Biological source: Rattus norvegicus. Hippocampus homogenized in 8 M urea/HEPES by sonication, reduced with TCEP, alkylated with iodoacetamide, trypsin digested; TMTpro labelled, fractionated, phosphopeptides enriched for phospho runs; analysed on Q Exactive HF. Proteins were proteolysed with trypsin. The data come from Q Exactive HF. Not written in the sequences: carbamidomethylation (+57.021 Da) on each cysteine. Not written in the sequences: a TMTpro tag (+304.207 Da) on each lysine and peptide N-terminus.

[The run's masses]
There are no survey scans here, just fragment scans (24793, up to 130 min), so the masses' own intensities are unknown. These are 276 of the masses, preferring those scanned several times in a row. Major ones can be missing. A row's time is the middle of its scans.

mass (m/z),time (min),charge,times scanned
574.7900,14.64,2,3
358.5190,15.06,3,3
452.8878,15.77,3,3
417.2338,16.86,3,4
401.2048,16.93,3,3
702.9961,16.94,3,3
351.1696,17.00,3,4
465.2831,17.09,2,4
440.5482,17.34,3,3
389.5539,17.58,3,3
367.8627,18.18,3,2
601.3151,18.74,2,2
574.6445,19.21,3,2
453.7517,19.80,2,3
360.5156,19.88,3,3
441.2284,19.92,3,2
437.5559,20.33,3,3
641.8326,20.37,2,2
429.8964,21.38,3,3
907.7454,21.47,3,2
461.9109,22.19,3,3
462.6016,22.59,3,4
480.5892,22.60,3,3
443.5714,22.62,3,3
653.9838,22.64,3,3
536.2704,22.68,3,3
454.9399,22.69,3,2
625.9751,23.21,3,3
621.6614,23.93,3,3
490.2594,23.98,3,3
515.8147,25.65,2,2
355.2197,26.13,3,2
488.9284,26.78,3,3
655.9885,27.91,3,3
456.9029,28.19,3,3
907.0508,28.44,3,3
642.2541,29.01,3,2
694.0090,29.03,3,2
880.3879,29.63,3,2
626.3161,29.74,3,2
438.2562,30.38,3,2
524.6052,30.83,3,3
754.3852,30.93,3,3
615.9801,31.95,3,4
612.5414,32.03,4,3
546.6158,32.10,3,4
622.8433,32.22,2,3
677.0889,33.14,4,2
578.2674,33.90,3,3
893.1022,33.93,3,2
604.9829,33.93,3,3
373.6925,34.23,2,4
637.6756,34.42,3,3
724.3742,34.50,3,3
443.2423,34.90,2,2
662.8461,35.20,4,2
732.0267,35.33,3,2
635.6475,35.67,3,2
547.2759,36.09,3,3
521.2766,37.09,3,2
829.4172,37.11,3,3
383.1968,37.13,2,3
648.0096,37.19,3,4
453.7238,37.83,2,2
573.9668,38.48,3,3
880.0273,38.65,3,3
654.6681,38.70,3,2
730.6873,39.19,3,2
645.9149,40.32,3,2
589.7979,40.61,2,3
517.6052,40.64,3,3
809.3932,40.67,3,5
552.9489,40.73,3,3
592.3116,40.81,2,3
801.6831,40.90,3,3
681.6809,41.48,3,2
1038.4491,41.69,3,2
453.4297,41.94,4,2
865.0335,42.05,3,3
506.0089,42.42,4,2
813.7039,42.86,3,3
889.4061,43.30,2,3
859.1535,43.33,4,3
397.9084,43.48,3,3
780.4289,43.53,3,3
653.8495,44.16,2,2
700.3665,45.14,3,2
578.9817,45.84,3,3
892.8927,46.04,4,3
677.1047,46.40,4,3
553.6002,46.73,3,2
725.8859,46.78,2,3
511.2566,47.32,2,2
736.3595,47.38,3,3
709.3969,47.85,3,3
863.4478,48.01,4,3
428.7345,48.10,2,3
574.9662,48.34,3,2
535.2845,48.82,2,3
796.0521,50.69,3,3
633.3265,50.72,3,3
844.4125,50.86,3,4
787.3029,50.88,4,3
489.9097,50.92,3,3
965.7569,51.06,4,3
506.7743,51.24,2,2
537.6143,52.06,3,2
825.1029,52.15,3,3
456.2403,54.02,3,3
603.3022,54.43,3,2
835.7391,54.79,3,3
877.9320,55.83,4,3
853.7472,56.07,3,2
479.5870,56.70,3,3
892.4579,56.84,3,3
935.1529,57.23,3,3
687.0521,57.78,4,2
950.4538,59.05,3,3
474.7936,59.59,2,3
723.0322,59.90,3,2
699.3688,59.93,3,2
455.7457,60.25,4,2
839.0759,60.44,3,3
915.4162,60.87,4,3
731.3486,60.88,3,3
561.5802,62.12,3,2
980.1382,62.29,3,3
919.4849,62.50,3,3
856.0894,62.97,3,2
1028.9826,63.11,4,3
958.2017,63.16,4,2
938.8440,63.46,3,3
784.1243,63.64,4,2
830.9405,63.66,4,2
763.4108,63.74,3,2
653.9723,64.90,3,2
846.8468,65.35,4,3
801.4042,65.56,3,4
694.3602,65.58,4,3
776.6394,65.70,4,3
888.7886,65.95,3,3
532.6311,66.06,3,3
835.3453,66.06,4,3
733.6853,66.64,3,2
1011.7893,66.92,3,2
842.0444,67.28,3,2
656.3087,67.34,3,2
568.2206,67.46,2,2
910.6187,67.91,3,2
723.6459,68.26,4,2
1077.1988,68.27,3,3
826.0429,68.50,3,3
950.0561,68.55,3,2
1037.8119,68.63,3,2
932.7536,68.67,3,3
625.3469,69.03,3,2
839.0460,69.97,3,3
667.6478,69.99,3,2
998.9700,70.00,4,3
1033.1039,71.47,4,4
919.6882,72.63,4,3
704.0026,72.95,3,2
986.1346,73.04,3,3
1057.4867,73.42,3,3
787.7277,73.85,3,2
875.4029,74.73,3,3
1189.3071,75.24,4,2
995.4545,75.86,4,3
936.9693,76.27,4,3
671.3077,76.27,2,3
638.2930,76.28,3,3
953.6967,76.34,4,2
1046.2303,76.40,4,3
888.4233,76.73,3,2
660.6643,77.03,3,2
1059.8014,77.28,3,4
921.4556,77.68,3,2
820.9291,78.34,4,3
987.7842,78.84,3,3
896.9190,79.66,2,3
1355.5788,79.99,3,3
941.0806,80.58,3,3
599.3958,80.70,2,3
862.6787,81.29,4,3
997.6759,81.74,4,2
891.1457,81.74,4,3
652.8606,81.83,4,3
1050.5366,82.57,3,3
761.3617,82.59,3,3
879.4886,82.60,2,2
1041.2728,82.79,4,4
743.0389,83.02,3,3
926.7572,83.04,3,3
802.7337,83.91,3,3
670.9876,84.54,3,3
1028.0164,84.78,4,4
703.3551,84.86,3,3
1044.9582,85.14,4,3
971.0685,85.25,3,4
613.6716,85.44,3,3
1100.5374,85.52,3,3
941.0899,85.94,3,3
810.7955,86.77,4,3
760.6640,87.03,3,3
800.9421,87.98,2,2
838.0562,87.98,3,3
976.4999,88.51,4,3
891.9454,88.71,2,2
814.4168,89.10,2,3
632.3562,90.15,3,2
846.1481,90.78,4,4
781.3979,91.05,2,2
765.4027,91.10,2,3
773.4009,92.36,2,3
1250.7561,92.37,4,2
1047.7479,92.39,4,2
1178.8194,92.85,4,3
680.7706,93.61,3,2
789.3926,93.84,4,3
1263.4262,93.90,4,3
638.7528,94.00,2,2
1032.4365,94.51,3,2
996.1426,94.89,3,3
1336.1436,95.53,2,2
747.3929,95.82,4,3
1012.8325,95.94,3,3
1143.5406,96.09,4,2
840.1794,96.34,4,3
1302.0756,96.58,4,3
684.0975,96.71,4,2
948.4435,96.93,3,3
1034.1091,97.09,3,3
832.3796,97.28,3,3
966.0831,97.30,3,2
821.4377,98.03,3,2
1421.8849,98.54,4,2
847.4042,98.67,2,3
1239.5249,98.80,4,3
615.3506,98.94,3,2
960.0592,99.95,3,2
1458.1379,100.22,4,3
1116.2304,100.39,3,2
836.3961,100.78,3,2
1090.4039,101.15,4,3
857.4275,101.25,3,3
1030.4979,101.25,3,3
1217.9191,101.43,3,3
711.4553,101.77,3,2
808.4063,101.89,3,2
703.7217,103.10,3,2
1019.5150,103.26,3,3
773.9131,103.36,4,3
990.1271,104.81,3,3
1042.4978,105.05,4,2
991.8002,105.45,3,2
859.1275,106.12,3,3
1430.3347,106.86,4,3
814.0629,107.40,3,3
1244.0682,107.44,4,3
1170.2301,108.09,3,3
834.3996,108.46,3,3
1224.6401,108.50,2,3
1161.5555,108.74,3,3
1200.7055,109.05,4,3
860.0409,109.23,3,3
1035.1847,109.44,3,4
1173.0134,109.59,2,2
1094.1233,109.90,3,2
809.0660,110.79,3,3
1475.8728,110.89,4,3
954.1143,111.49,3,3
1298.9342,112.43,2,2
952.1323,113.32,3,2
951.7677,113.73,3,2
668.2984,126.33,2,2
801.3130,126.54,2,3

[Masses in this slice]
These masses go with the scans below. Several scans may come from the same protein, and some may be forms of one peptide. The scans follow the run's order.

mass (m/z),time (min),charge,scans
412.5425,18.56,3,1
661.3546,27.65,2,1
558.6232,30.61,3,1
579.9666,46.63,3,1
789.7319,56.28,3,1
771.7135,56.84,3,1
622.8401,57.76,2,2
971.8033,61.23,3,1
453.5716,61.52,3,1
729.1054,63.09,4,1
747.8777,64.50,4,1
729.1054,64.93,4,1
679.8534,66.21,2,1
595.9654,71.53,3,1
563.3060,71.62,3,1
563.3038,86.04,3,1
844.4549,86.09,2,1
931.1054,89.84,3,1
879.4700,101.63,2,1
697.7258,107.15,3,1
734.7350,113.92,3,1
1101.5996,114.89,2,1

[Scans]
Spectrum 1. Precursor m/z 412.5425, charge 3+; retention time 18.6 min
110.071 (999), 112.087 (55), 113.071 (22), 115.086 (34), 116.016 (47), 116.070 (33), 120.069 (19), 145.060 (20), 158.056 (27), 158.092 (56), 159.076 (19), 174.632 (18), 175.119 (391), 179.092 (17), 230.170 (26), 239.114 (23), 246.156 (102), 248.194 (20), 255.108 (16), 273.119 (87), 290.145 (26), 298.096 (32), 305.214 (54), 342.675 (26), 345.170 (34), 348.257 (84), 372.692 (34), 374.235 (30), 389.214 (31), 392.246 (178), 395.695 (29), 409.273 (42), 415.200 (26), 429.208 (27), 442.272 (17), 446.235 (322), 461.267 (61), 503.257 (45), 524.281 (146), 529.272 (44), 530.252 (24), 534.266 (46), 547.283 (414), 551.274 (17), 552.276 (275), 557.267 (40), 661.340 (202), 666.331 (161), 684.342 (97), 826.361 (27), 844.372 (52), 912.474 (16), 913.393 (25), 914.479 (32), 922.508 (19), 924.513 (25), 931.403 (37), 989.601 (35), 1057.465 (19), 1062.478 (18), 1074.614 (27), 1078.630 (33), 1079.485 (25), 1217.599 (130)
Likeliest peptide: SCHTGVDR (prob. 99%)
Source protein: Serotransferrin (Tf, P12346)
Assignments:
y1 175.119
y2 290.145
y3 389.214
y4 446.235
y5 547.283
y6 684.342
y6^2 342.675
y7 844.372
b1 392.246
b2 552.276
b3^2 345.170
b4^2 395.695
y1-NH3 158.092
y2-NH3 273.119
y4-NH3 429.208
y5-H2O 529.272
y5-NH3 530.252
y6-H2O 666.331
y7-H2O 826.361
b2-H2O 534.266
b5-H2O^2 415.200
a2 524.281
a3 661.340
internal TG 159.076
internal HT 239.114
internal CH 298.096
imm. H 110.071
imm. R-NH3 112.087
intact tag 305.214

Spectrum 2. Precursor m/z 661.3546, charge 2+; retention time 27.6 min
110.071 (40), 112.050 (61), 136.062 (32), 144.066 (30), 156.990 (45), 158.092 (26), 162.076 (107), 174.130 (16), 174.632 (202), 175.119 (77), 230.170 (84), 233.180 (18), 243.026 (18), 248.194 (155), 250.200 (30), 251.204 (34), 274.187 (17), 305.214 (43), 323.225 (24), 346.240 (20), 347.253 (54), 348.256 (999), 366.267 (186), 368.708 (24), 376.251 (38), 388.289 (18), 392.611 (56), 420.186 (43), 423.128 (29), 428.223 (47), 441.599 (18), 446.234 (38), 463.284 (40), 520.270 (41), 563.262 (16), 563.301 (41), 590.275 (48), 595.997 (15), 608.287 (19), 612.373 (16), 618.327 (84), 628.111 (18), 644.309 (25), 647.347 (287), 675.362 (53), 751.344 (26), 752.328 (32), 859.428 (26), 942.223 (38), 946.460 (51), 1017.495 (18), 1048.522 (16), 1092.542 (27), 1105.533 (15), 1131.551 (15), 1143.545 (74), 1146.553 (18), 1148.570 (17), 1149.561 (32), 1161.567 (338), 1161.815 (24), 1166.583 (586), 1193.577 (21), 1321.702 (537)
Likeliest peptide: ASPDGSQTVR (prob. 98%)
Source protein: Disks large-associated protein 1 (Dlgap1, P97836)
Assignments:
y1 175.119
y2 274.187
y6 647.347
y8 859.428
y9 946.460
b1 376.251
b2 463.284
b4 675.362
b8 1048.522
y1-NH3 158.092
a1 348.256
precursor 1321.702
intact tag 305.214

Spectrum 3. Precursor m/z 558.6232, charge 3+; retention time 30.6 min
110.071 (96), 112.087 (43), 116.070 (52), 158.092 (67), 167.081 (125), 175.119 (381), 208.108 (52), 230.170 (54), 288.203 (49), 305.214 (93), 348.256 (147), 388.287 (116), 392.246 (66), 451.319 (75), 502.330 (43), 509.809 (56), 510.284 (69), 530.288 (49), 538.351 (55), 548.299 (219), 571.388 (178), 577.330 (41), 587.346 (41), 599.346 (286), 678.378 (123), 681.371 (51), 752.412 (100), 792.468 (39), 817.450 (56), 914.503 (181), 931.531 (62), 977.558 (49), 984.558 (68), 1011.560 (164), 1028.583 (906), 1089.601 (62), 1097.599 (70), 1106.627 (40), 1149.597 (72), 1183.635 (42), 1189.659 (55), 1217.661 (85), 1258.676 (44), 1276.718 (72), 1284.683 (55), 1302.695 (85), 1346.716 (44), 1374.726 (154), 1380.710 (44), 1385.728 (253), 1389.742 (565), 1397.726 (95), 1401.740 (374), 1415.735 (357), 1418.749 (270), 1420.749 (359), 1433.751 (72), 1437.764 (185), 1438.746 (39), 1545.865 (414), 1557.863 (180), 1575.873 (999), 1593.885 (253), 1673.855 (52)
Likeliest peptide: SSS[Phospho]PPRTTTTVR (prob. 80%) / SS[Phospho]SPPRTTTTVR (prob. 15%)
Too few site-determining ions to place the modification firmly.
Source protein: Disks large-associated protein 1 (Dlgap1, P97836)
Assignments, assuming the first:
y1 175.119
y5 577.330
y6 678.378
y8 931.531
y9 1028.583
b1 392.246
y1-NH3 158.092
y7-NH3 817.450
y8-NH3 914.503
y9-NH3 1011.560
y10-H3PO4 1097.599
b3-H3PO4 548.299
b10-H3PO4 1302.695
precursor 1673.855
imm. R-NH3 112.087
intact tag 305.214

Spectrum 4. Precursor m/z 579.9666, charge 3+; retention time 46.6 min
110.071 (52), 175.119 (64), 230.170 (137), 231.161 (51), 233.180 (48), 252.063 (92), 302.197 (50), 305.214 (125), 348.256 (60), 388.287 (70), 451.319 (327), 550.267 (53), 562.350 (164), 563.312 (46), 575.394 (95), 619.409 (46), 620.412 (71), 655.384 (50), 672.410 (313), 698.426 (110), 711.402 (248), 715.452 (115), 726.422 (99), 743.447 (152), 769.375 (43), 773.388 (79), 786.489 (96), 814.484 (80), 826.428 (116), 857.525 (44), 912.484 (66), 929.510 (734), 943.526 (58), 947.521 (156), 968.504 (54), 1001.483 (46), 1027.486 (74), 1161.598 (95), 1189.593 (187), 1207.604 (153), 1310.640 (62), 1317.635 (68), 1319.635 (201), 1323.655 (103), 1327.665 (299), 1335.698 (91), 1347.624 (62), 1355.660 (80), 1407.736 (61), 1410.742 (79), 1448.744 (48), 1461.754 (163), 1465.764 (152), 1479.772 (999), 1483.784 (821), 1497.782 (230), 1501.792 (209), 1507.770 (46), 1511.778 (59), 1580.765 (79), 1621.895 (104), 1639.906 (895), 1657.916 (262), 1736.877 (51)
Likeliest peptide: RAAS[Phospho]AADMEK (prob. 99%)
Source protein: Brain-enriched guanylate kinase-associated protein (Begain, O88881)
Assignments:
y1 451.319
y3 711.402
y4 826.428
y6 968.504
b1^2 231.161
b3^2 302.197
b7 1027.486
y2-H2O 562.350
b4-H3PO4 672.410
b5-H3PO4 743.447
b6-H3PO4 814.484
b7-H3PO4 929.510
b9-H3PO4 1189.593
a3 575.394
intact tag 305.214

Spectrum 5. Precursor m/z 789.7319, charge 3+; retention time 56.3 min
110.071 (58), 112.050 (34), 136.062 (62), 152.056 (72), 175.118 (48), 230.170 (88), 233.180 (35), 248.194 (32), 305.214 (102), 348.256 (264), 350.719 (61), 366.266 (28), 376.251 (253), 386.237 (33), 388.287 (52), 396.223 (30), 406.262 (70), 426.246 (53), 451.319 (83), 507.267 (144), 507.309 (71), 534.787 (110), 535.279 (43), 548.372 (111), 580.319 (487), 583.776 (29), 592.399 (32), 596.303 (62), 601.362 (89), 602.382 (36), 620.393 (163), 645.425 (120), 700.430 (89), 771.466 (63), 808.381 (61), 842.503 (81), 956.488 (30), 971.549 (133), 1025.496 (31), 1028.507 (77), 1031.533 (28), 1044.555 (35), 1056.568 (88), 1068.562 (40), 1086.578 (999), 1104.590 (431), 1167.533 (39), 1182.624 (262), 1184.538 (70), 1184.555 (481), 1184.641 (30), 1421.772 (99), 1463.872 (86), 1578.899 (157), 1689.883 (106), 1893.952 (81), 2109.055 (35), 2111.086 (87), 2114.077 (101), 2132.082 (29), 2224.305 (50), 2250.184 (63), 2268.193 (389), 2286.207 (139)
Likeliest peptide: APAGVAAEPDPPRSS[Phospho]PGPGPR (prob. 85%) / APAGVAAEPDPPRS[Phospho]SPGPGPR (prob. 10%)
Too few site-determining ions to place the modification firmly.
Source protein: Zinc finger protein, multitype 1 (Zfpm1, D4A168)
Assignments, assuming the first:
y1 175.118
y4 426.246
y6 580.319
y11 1184.555
b1 376.251
b4 601.362
b5 700.430
b6 771.466
b7 842.503
b8 971.549
y11-H3PO4 1086.578
y11-NH3 1167.533
y11-H2O^2 583.776
y20-H3PO4 1893.952
b15-H3PO4 1689.883
a1 348.256
internal PAGVA 396.223
intact tag 305.214

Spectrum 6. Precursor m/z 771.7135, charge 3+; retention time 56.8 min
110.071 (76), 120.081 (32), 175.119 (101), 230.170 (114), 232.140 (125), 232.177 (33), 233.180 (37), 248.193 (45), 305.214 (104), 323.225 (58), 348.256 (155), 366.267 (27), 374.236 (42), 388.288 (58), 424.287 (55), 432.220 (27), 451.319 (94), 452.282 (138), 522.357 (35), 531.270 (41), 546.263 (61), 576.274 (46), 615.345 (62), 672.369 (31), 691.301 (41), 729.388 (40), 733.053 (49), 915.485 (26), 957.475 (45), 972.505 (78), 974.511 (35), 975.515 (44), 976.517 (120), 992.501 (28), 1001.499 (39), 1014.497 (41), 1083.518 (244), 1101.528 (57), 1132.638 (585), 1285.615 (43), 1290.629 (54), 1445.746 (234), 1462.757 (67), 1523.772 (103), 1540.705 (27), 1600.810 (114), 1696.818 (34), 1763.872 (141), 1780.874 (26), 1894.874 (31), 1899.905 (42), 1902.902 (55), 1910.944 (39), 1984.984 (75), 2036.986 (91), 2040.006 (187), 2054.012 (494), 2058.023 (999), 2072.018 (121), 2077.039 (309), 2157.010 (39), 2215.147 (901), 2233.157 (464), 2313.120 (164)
Likeliest peptide: FYGGGGGGGS[Phospho]PGKNAEGR (prob. 99%)
Source protein: Brain-enriched guanylate kinase-associated protein (Begain, O88881)
Assignments:
y1 175.119
y2 232.140
y4 432.220
y5 546.263
y8 1132.638
b1 452.282
b2 615.345
b3 672.369
b4 729.388
b8 957.475
b9 1014.497
y16-H3PO4 1600.810
y17-H3PO4 1763.872
b10-H3PO4 1083.518
a1 424.287
precursor 2313.120
imm. F 120.081
intact tag 305.214

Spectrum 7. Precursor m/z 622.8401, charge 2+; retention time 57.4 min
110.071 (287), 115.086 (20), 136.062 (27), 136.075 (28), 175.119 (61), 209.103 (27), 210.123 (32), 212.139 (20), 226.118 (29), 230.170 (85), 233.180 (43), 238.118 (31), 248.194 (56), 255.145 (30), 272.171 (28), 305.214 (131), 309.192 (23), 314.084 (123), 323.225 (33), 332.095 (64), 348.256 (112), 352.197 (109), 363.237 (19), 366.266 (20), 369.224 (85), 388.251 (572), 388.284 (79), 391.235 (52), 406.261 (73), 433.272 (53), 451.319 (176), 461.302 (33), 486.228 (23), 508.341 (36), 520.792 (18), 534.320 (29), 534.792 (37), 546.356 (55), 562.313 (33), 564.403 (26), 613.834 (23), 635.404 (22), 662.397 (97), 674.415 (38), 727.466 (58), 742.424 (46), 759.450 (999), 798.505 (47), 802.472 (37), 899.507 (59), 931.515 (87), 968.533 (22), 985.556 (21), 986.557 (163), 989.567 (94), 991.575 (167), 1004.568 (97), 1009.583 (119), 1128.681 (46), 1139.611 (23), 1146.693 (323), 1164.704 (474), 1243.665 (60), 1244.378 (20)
Likeliest peptide: T[Phospho]PPPVPPR (prob. 99%)
Source protein: Disks large-associated protein 1 (Dlgap1, P97836) (or a close relative)
Assignments:
y1 175.119
y2 272.171
y3 369.224
y6 662.397
y7 759.450
b1 486.228
y2-NH3 255.145
y3-NH3 352.197
y7-NH3 742.424
precursor-H2O^2 613.834
internal PPPV 391.235
intact tag 305.214

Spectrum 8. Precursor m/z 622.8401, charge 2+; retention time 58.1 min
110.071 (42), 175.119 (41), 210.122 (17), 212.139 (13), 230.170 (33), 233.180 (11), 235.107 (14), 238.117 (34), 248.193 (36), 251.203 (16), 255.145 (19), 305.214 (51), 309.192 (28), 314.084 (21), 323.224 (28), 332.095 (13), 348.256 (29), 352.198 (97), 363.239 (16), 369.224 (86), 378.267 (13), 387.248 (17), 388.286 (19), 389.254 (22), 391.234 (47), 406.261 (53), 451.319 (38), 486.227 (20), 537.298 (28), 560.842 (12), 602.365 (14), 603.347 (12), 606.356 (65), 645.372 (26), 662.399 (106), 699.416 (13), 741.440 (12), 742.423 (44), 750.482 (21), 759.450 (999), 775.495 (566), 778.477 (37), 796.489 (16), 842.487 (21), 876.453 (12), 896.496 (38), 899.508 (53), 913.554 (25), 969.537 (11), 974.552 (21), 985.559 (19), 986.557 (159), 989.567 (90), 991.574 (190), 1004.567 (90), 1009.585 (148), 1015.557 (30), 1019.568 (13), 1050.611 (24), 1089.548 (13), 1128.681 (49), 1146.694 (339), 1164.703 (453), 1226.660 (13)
Same precursor as scan 7. The peaks in common include scan 7's b1, y1, y3, y6 and y7.
Likeliest peptide: T[Phospho]PPPVPPR (prob. 95%)
Source protein: Disks large-associated protein 1 (Dlgap1, P97836) (or a close relative)
Assignments:
y1 175.119
y3 369.224
y6 662.399
y7 759.450
b1 486.227
b5 876.453
y2-NH3 255.145
y3-NH3 352.198
y6-NH3 645.372
y7-NH3 742.423
b5-H3PO4 778.477
internal PPPV 391.234
intact tag 305.214

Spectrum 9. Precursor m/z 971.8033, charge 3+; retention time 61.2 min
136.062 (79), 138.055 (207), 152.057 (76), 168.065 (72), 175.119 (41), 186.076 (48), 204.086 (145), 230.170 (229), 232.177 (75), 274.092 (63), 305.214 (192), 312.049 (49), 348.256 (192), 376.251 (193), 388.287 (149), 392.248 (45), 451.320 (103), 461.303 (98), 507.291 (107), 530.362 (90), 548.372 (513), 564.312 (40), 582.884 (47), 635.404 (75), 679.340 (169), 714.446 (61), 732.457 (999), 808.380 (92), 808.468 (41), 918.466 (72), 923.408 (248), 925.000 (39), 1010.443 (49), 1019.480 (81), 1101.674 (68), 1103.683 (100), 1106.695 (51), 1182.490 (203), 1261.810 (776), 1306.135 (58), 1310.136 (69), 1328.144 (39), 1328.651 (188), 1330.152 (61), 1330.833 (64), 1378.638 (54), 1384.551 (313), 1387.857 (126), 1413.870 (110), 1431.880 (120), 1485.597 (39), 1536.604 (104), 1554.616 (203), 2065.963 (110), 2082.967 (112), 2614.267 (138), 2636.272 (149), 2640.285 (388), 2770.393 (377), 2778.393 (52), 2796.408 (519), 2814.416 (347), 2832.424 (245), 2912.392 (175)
Likeliest peptide: AMGDEDSGDSDTS[Phospho]PKPSPK (prob. 98%)
Source protein: Disks large-associated protein 1 (Dlgap1, P97836)
Assignments:
y1 451.320
y2 548.372
y3 635.404
y4 732.457
y5^2 582.884
y6 1261.810
b1 376.251
b2 507.291
b3 564.312
b4 679.340
b5 808.380
b6 923.408
b7 1010.443
b9 1182.490
b11 1384.551
b12 1485.597
y2-H2O 530.362
y4-H2O 714.446
y7-H3PO4 1330.833
y8-H3PO4 1431.880
b13-H3PO4 1554.616
a1 348.256
intact tag 305.214

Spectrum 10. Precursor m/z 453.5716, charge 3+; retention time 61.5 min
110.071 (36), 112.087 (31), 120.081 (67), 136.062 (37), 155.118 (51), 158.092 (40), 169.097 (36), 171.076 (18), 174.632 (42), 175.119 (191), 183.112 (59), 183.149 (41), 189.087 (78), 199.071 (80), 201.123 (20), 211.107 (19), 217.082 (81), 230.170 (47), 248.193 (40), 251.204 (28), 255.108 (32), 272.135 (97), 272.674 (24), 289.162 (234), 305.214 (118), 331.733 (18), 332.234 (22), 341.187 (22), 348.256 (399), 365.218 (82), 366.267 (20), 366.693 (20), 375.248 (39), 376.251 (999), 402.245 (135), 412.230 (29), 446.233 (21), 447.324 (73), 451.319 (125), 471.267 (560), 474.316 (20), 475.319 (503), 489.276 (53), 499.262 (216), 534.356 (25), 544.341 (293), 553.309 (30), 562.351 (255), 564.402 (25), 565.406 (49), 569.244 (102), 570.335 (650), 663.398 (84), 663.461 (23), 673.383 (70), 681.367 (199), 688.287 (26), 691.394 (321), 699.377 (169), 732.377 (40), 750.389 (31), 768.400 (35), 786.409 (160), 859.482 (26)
Likeliest peptide: AVSEVS[Phospho]INR (prob. 99%)
Source protein: Disks large-associated protein 1 (Dlgap1, P97836)
Assignments:
y1 175.119
y2 289.162
y3 402.245
y4 569.244
b1 376.251
b2 475.319
b3 562.351
b4 691.394
y1-NH3 158.092
y2-NH3 272.135
y4-H3PO4 471.267
y5-H3PO4 570.335
y6-H3PO4 699.377
y7-H3PO4 786.409
b3-H2O 544.341
b4-H2O 673.383
b6-H3PO4 859.482
a1 348.256
a2 447.324
a3 534.356
a4 663.398
internal SE-CO 189.087
internal SE-H2O 199.071
internal SE 217.082
imm. R-NH3 112.087
intact tag 305.214

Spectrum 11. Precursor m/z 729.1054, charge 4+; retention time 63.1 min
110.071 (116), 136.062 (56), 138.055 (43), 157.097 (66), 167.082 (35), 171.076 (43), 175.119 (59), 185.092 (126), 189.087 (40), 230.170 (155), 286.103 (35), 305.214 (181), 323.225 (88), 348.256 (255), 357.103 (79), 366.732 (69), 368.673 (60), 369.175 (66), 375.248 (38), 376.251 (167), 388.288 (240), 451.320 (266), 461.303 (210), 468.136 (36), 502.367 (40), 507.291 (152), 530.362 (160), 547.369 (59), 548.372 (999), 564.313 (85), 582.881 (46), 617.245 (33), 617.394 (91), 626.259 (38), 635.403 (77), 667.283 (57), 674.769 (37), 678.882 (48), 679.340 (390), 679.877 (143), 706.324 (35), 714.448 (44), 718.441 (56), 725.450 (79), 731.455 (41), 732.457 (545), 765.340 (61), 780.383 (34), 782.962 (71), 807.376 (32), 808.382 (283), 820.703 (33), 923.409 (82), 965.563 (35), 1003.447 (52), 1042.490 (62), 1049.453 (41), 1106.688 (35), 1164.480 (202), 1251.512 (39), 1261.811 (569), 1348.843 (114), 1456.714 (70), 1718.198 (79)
Same neutral mass as scan 9, at another charge, but 2 min later. A modification may sit on another residue here, which would move the fragments between the two sites. Shared peaks include scan 9's b5, b6, y1, y2, y3, y4, y5^2 and y6.
Likeliest peptide: AMGDEDS[Phospho]GDSDTSPKPSPK (prob. 95%)
Source protein: Disks large-associated protein 1 (Dlgap1, P97836)
Assignments:
y1 451.320
y2 548.372
y3 635.403
y4 732.457
y4^2 366.732
y5^2 582.881
y6 1261.811
y7 1348.843
y8^2 725.450
y9^2 782.962
b1 376.251
b2 507.291
b3 564.313
b4 679.340
b5 808.382
b6 923.409
y2-H2O 530.362
y3-H2O 617.394
y4-H2O 714.448
b8-H3PO4 1049.453
b9-H3PO4 1164.480
b10-H3PO4 1251.512
b15-H3PO4^2 1042.490
a1 348.256
a5 780.383
internal SP-CO 157.097
internal SP-H2O 167.082
internal TS-H2O 171.076
internal SP 185.092
internal TS 189.087
internal TSPK 718.441
intact tag 305.214

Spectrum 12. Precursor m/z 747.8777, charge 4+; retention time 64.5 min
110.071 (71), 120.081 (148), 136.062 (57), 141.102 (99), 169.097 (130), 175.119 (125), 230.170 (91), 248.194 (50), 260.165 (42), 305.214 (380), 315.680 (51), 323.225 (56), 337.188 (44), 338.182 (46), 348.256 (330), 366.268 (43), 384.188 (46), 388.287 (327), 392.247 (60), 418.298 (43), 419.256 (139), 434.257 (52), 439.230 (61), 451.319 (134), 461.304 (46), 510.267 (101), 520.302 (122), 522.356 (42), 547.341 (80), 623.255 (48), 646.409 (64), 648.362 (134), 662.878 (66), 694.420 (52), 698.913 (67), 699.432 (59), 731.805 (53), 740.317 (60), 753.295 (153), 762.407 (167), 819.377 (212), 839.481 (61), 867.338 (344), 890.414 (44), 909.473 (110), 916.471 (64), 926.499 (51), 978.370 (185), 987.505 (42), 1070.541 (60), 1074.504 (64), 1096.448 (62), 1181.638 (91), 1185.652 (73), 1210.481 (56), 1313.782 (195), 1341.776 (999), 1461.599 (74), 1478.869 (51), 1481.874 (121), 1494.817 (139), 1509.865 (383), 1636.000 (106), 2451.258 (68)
Likeliest peptide: NTQNFKPAPATNTQNY[Phospho]ATYR (prob. 99%)
Source protein: Glutamate receptor 3 (Gria3, P19492)
Assignments:
y1 175.119
y2 338.182
y3 439.230
y4 510.267
y5 753.295
y6 867.338
y8 1096.448
y9 1210.481
y12^2 740.317
b1 419.256
b2 520.302
b3 648.362
b4 762.407
b5 909.473
b6 1341.776
b8 1509.865
b10^2 839.481
y7-NH3 978.370
y12-NH3^2 731.805
b6-NH3^2 662.878
a6 1313.782
a8 1481.874
internal PA-CO 141.102
internal PA 169.097
internal PAPA 337.188
internal PATN 384.188
internal NFK 694.420
imm. F 120.081
intact tag 305.214

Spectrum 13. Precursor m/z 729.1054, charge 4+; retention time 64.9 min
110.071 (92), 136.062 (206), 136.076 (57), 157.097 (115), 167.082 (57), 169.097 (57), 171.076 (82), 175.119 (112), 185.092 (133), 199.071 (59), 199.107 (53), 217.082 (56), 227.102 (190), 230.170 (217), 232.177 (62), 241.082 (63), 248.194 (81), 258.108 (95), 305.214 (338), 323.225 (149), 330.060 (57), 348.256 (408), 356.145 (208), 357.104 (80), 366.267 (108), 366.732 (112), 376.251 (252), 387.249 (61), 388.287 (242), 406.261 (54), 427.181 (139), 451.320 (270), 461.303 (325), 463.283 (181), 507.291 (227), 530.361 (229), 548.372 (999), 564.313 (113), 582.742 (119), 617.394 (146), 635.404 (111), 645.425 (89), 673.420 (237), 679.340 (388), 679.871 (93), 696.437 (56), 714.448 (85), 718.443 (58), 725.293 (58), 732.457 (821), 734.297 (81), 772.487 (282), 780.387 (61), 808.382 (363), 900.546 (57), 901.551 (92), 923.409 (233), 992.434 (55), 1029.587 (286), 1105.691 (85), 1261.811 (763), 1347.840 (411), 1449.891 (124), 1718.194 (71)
The same precursor as scan 11, but 2 min later. The peaks in common include scan 11's b5, b6, y1, y2, y3, y4, y4^2 and y6.
Likeliest peptide: AMGDEDS[Phospho]GDSDTSPKPSPK (prob. 70%) / AMGDEDSGDS[Phospho]DTSPKPSPK (prob. 20%) / AMGDEDSGDSDTS[Phospho]PKPSPK (prob. 5%)
Too few site-determining ions to place the modification firmly.
Source protein: Disks large-associated protein 1 (Dlgap1, P97836)
Assignments, assuming the first:
y1 451.320
y2 548.372
y3 635.404
y4 732.457
y4^2 366.732
y6 1261.811
y8 1449.891
b1 376.251
b2 507.291
b3 564.313
b4 679.340
b5 808.382
b6 923.409
y2-H2O 530.361
y3-H2O 617.394
y4-H2O 714.448
b7-H3PO4 992.434
a1 348.256
a5 780.387
internal SP-CO 157.097
internal SP-H2O 167.082
internal SP 185.092
internal DT-H2O 199.071
internal DT 217.082
internal TSPK 718.443
intact tag 305.214

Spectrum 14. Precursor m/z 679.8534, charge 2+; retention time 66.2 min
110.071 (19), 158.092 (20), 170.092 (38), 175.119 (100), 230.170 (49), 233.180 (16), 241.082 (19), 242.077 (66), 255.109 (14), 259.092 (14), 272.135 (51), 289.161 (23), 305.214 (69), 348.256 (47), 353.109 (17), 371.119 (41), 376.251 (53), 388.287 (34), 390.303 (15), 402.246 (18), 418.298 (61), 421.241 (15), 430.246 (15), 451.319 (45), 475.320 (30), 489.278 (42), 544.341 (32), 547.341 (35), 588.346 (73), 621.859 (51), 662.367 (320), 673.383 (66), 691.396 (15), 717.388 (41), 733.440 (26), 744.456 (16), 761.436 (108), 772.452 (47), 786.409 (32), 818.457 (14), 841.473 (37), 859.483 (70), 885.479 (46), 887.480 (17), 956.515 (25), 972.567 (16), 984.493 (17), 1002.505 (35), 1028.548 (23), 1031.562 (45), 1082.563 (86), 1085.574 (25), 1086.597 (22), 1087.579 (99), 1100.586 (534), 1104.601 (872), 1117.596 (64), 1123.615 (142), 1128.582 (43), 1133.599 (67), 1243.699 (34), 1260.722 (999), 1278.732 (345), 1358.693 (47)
The same neutral mass as scan 10, in a different charge state, but 5 min later. A modification may sit on another residue here, which would move the fragments between the two sites. Recurring here: scan 10's b1, b2, y1, y2 and y3.
Likeliest peptide: AVS[Phospho]EVSINR (prob. 99%)
Source protein: Disks large-associated protein 1 (Dlgap1, P97836)
Assignments:
y1 175.119
y2 289.161
y3 402.246
y4 489.278
y5 588.346
y6 717.388
b1 376.251
b2 475.320
y1-NH3 158.092
y2-NH3 272.135
y7-H3PO4 786.409
y8-H3PO4 885.479
b3-H3PO4 544.341
b4-H3PO4 673.383
b5-H3PO4 772.452
b6-H3PO4 859.483
b7-H3PO4 972.567
a1 348.256
precursor 1358.693
intact tag 305.214

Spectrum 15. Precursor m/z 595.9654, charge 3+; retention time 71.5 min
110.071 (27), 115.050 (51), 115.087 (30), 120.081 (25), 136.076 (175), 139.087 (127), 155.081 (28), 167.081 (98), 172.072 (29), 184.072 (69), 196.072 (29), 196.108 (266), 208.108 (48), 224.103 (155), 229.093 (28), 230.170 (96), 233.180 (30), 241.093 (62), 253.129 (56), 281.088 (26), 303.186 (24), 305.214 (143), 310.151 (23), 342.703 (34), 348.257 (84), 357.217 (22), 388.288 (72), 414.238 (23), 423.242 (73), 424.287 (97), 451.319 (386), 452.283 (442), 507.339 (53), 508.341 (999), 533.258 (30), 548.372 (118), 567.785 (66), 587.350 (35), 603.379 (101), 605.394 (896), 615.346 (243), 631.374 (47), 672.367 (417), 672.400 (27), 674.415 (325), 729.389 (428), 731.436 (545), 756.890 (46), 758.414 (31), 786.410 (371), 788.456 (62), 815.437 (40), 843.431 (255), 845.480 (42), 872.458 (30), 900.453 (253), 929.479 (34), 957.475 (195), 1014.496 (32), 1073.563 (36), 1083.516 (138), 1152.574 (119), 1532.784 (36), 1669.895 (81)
Against scan 6, this peptide measures about 527.24 Da lighter. Shared peaks include scan 6's b1, b2, b3, b4, b8 and b9. Shifted by that mass: that scan's y8 to 605.394 (y3 here).
Likeliest peptide: FYGGGGGGGS[Phospho]PGK (prob. 99%)
Source protein: Brain-enriched guanylate kinase-associated protein (Begain, O88881)
Assignments:
y1 451.319
y2 508.341
y3 605.394
b1 452.283
b2 615.346
b3 672.367
b4 729.389
b5 786.410
b6 843.431
b7 900.453
b8 957.475
b9 1014.496
y4-H3PO4 674.415
y5-H3PO4 731.436
y6-H3PO4 788.456
y7-H3PO4 845.480
y7-H3PO4^2 423.242
y11-H3PO4 1073.563
b10-H3PO4 1083.516
a1 424.287
a2 587.350
a5 758.414
a6 815.437
a7 872.458
a8 929.479
internal GG 115.050
internal PG 155.081
internal GGG 172.072
internal GGGG 229.093
imm. F 120.081
imm. Y 136.076
intact tag 305.214

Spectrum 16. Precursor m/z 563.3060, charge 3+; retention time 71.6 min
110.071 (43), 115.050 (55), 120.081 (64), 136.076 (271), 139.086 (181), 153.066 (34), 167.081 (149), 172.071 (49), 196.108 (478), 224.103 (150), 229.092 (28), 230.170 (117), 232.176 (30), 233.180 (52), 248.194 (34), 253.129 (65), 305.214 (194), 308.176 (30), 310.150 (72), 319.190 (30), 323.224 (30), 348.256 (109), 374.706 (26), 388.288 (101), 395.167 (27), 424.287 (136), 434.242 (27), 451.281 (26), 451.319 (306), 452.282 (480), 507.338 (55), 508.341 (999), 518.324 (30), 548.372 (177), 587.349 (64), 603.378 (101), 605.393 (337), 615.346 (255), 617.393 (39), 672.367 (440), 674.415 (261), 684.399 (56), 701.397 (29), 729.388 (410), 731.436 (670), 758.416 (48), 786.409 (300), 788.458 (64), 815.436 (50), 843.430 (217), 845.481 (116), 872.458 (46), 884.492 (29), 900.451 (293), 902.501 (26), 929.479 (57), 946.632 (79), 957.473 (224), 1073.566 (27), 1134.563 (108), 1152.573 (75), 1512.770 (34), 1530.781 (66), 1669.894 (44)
Relative to scan 15, the neutral mass is about 97.98 Da lighter. Shared peaks include that scan's b4, b5, b6, b7, b8, y1, y2 and y3.
Likeliest peptide: FYGGGGGGGS[Dehydrated]PGK (prob. 90%)
Source protein: Brain-enriched guanylate kinase-associated protein (Begain, O88881)
Assignments:
y1 451.319
y2 508.341
y3 605.393
y4 674.415
y5 731.436
y6 788.458
y7 845.481
y8 902.501
y11 1073.566
b1 452.282
b2 615.346
b3 672.367
b4 729.388
b5 786.409
b6 843.430
b7 900.451
b8 957.473
y8-H2O 884.492
a1 424.287
a2 587.349
a4 701.397
a5 758.416
a6 815.436
a7 872.458
a8 929.479
internal GG 115.050
internal S[Dehydrated]P-CO 139.086
internal S[Dehydrated]P 167.081
internal GGG 172.071
internal GS[Dehydrated]P 224.103
internal GGGG 229.092
imm. F 120.081
imm. Y 136.076
intact tag 305.214

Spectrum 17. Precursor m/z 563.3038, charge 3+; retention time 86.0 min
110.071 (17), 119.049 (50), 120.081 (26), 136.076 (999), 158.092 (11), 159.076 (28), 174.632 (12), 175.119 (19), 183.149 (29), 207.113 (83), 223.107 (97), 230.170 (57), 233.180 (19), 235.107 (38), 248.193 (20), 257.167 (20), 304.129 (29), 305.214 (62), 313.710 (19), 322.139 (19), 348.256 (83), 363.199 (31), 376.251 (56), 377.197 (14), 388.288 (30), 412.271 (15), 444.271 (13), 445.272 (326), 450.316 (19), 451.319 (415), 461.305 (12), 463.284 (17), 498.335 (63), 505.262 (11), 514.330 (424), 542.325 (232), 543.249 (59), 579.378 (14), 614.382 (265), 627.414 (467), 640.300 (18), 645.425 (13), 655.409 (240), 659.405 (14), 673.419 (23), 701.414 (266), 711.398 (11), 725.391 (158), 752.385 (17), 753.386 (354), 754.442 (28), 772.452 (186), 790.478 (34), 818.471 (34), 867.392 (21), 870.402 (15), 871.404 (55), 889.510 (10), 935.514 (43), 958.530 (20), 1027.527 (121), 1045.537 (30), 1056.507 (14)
Likeliest peptide: AS[Phospho]PLYASYK (prob. 99%)
Source protein: Brain-enriched guanylate kinase-associated protein (Begain, O88881)
Assignments:
y1 451.319
y2 614.382
y3 701.414
y4 772.452
y5 935.514
b1 376.251
b2 543.249
b3 640.300
b4 753.386
y4-H2O 754.442
b2-H3PO4 445.272
b3-H3PO4 542.325
b4-H3PO4 655.409
b5-H3PO4 818.471
b6-H3PO4 889.510
b7-H2O 1056.507
a1 348.256
a4 725.391
internal AS 159.076
internal YA-CO 207.113
internal YA 235.107
internal YAS-H2O 304.129
internal YAS 322.139
imm. Y 136.076
intact tag 305.214

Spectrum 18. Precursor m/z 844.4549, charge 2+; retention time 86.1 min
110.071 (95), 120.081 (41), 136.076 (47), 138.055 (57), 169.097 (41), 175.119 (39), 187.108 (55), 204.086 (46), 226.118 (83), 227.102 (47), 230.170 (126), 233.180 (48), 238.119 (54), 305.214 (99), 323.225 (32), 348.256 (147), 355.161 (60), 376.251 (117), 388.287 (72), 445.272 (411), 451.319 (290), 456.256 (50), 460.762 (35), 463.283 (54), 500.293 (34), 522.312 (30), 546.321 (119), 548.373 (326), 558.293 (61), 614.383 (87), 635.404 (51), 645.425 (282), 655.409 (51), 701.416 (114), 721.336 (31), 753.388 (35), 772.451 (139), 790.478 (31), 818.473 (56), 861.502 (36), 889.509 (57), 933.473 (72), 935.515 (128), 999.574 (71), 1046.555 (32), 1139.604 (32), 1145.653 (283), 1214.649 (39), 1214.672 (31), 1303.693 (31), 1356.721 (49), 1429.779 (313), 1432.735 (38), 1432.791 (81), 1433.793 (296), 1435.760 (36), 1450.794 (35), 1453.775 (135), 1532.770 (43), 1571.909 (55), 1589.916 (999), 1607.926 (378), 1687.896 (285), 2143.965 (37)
Same neutral mass as scan 17, in a different charge state and at about the same time. Shared peaks include that scan's b1, b4, y1, y2, y3, y4 and y5.
Likeliest peptide: AS[Phospho]PLYASYK (prob. 99%)
Source protein: Brain-enriched guanylate kinase-associated protein (Begain, O88881)
Assignments:
y1 451.319
y2 614.383
y3 701.416
y4 772.451
y5 935.515
y7 1145.653
b1 376.251
b4 753.388
y8-H3PO4 1214.672
b2-H3PO4 445.272
b4-H3PO4 655.409
b5-H3PO4 818.473
b6-H3PO4 889.509
b8-H3PO4 1139.604
a1 348.256
precursor 1687.896
imm. Y 136.076
intact tag 305.214

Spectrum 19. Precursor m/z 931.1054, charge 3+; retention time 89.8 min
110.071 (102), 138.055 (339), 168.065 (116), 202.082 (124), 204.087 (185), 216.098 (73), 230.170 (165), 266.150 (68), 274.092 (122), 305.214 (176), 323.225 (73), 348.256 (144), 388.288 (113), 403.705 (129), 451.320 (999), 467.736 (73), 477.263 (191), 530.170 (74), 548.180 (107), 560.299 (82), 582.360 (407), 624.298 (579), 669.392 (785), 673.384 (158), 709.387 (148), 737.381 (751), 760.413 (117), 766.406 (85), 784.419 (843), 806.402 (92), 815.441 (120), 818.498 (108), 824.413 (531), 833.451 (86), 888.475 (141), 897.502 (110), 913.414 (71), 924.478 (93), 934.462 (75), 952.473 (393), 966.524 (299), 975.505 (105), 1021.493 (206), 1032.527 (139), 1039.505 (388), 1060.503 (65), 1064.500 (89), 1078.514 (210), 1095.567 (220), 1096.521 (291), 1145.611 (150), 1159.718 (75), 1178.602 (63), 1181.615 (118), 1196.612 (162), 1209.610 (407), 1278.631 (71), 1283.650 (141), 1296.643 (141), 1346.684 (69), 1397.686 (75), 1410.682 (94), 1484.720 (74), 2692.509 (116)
Likeliest peptide: GDM[Oxidation]ISQSGLSNSTES[Phospho]LDSMK (prob. 99%)
Source protein: Disks large-associated protein 1 (Dlgap1, P97836)
Assignments:
y1 451.320
y2 582.360
y3 669.392
y4 784.419
y5 897.502
y6 1064.500
b2 477.263
b3 624.298
b4 737.381
b5 824.413
b6 952.473
b7 1039.505
b8 1096.521
b9 1209.610
b10 1296.643
b11 1410.682
y4-H2O 766.406
y6-H3PO4 966.524
y7-H3PO4 1095.567
y8-H3PO4 1196.612
y9-H3PO4 1283.650
y10-H3PO4 1397.686
y11-H3PO4 1484.720
b3-CH4SO 560.299
b4-CH4SO 673.384
b5-CH4SO 760.413
b5-H2O 806.402
b6-CH4SO 888.475
b6-H2O 934.462
b7-CH4SO 975.505
b7-H2O 1021.493
b8-CH4SO 1032.527
b8-H2O 1078.514
b9-CH4SO 1145.611
b10-H2O 1278.631
b11-CH4SO 1346.684
a4 709.387
a6 924.478
a9 1181.615
internal SN 202.082
internal SQ 216.098
intact tag 305.214

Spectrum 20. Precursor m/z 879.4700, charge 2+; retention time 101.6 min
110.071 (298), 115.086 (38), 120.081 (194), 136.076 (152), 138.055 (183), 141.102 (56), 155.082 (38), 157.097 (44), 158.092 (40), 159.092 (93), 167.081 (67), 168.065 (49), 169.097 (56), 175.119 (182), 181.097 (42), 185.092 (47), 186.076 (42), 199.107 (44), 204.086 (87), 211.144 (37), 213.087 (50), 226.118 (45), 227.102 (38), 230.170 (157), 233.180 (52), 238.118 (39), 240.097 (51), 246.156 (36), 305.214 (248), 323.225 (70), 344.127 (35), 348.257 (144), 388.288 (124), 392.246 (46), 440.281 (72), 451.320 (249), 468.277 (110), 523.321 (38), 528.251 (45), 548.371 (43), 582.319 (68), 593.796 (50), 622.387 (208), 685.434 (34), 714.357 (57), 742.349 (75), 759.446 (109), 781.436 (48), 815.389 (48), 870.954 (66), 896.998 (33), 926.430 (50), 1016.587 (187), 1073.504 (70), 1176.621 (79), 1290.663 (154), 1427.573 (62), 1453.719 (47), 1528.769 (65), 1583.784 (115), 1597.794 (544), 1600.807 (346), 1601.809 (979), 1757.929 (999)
Likeliest peptide: YNCPSFLAAALAR (prob. 99%)
Source protein: Protein phosphatase 1E (Ppm1e, Q80Z30)
Assignments:
y1 175.119
y2 246.156
y7 685.434
y10 1016.587
y11 1176.621
y12 1290.663
b1 468.277
b2 582.319
b3 742.349
b5 926.430
b6 1073.504
y1-NH3 158.092
a1 440.281
a3 714.357
precursor-NH3^2 870.954
precursor 1757.929
imm. F 120.081
imm. Y 136.076
intact tag 305.214

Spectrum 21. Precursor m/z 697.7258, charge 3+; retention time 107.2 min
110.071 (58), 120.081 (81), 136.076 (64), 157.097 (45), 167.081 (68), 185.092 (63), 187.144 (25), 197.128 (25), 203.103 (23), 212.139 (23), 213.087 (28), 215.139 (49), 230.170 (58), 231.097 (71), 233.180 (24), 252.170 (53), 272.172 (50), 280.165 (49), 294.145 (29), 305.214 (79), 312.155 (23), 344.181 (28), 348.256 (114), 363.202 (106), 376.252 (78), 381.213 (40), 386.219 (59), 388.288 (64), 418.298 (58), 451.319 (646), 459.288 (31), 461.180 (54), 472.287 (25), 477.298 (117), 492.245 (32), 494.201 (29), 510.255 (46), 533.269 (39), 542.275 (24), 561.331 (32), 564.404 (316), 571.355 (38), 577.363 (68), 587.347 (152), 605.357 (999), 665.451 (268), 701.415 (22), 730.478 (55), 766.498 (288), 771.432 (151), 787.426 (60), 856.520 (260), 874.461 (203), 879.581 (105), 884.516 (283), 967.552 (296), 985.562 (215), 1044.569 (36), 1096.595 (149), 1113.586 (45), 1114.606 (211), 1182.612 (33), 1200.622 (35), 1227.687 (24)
Likeliest peptide: ATQPS[Phospho]LTELTTLK (prob. 98%)
Source protein: Disks large-associated protein 1 (Dlgap1, P97836)
Assignments:
y1 451.319
y2 564.404
y3 665.451
y4 766.498
y5 879.581
b1 376.252
b2 477.298
b3 605.357
b2-H2O 459.288
b3-H2O 587.347
b5-H3PO4 771.432
b6-H3PO4 884.516
b7-H3PO4 985.562
b8-H3PO4 1114.606
b9-H3PO4 1227.687
a1 348.256
a3 577.363
internal TT-H2O 185.092
internal LT-CO 187.144
internal LT-H2O 197.128
internal TT 203.103
internal TE-H2O 213.087
internal LT 215.139
internal TE 231.097
internal LTE 344.181
intact tag 305.214

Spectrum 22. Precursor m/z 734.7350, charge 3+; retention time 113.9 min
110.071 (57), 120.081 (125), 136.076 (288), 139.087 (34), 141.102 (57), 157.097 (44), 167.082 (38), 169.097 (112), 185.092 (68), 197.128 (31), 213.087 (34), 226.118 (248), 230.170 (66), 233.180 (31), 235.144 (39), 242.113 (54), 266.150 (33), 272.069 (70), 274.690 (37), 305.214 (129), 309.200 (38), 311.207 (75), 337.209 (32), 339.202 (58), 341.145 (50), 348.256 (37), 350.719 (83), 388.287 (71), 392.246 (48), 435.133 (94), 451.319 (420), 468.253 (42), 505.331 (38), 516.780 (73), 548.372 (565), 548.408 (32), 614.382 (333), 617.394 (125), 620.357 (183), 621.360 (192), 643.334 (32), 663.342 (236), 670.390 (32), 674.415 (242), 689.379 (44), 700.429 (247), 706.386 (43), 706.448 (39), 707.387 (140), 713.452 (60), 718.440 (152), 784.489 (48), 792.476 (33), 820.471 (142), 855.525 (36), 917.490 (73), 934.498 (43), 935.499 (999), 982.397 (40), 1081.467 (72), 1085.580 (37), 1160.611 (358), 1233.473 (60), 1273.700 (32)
Likeliest peptide: SLDSLDPAGLLTS[Phospho]PK (prob. 99%)
Source protein: Disks large-associated protein 1 (Dlgap1, P97836)
Assignments:
y1 451.319
y2 548.372
y2^2 274.690
b1 392.246
b2 505.331
b3 620.357
b4 707.387
b5 820.471
b6 935.499
b9 1160.611
b10 1273.700
y3-H3PO4 617.394
y3-H3PO4^2 309.200
y4-H3PO4 718.440
b4-H2O 689.379
b6-H2O 917.490
b8-H2O 1085.580
a5 792.476
internal PA-CO 141.102
internal PA 169.097
internal DP-CO 185.092
internal DP 213.087
internal PAG 226.118
internal PAGL 339.202
internal DPAG 341.145
intact tag 305.214

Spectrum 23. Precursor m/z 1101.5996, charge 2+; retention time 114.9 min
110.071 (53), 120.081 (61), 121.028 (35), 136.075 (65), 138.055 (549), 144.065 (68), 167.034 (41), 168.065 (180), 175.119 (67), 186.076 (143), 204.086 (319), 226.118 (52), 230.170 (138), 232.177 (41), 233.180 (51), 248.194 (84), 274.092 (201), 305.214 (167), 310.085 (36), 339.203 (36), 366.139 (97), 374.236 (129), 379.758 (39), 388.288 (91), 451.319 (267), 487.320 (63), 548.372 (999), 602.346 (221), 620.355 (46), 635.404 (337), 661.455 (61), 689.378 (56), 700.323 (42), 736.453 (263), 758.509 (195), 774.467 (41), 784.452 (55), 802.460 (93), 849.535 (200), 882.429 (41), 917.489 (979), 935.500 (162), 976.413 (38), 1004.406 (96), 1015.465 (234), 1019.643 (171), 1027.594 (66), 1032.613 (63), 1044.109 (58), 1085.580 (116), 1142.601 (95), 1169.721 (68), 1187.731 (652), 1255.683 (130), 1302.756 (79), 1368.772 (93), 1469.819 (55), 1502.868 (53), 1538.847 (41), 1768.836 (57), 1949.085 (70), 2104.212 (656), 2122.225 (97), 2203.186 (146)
Likeliest peptide: S[Phospho]LDSLDPAGLLTSPK (prob. 99%)
Source protein: Disks large-associated protein 1 (Dlgap1, P97836)
Assignments:
y1 451.319
y2 548.372
y3 635.404
y4 736.453
y5 849.535
y7 1019.643
y9 1187.731
y10 1302.756
y12 1502.868
b3 700.323
b6 1015.465
y9-H2O 1169.721
b2-H3PO4 487.320
b3-H3PO4 602.346
b4-H3PO4 689.378
b5-H3PO4 802.460
b5-H2O 882.429
b6-H3PO4 917.489
b8-H3PO4 1085.580
b9-H3PO4 1142.601
b10-H3PO4 1255.683
b11-H3PO4 1368.772
b12-H3PO4 1469.819
internal PAG 226.118
internal PAGL 339.203
intact tag 305.214

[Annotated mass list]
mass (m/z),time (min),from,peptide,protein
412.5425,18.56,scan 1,SCHTGVDR,Tf
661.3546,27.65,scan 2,ASPDGSQTVR,Dlgap1
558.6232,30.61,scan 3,SSS[Phospho]PPRTTTTVR (site uncertain),Dlgap1
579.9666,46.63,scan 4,RAAS[Phospho]AADMEK,Begain
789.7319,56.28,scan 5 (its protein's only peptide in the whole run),APAGVAAEPDPPRSS[Phospho]PGPGPR (site uncertain),Zfpm1 (rests on one peptide)
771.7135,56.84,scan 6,FYGGGGGGGS[Phospho]PGKNAEGR,Begain
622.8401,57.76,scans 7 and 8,T[Phospho]PPPVPPR,Dlgap1 (or a close relative)
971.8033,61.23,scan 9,AMGDEDSGDSDTS[Phospho]PKPSPK,Dlgap1
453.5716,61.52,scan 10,AVSEVS[Phospho]INR,Dlgap1
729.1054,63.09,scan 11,AMGDEDS[Phospho]GDSDTSPKPSPK,Dlgap1
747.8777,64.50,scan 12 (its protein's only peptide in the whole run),NTQNFKPAPATNTQNY[Phospho]ATYR,Gria3 (rests on one peptide)
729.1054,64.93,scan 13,AMGDEDS[Phospho]GDSDTSPKPSPK (site uncertain),Dlgap1
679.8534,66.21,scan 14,AVS[Phospho]EVSINR,Dlgap1
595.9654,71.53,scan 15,FYGGGGGGGS[Phospho]PGK,Begain
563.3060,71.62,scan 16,FYGGGGGGGS[Dehydrated]PGK,Begain
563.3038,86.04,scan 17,AS[Phospho]PLYASYK,Begain
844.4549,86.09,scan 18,AS[Phospho]PLYASYK,Begain
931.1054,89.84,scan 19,GDM[Oxidation]ISQSGLSNSTES[Phospho]LDSMK,Dlgap1
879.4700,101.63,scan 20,YNCPSFLAAALAR,Ppm1e
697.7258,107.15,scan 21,ATQPS[Phospho]LTELTTLK,Dlgap1
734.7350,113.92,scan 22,SLDSLDPAGLLTS[Phospho]PK,Dlgap1
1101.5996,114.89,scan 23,S[Phospho]LDSLDPAGLLTSPK,Dlgap1

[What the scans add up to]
- Scans 2, 3, 7, 8, 9, 10, 11, 13, 14, 19, 21, 22 and 23: 8 peptides of Disks large-associated protein 1 (Dlgap1, P97836). These scans cover residues 168-177, 356-374, 385-397, 416-439, 519-530, 557-564 and 594-613 of its 992 residues. 1 of the peptides could also come from a close relative.
- Scans 4, 6, 15, 16, 17 and 18: 4 peptides of Brain-enriched guanylate kinase-associated protein (Begain, O88881). These scans cover residues 13-22 and 465-491 of its 611 residues.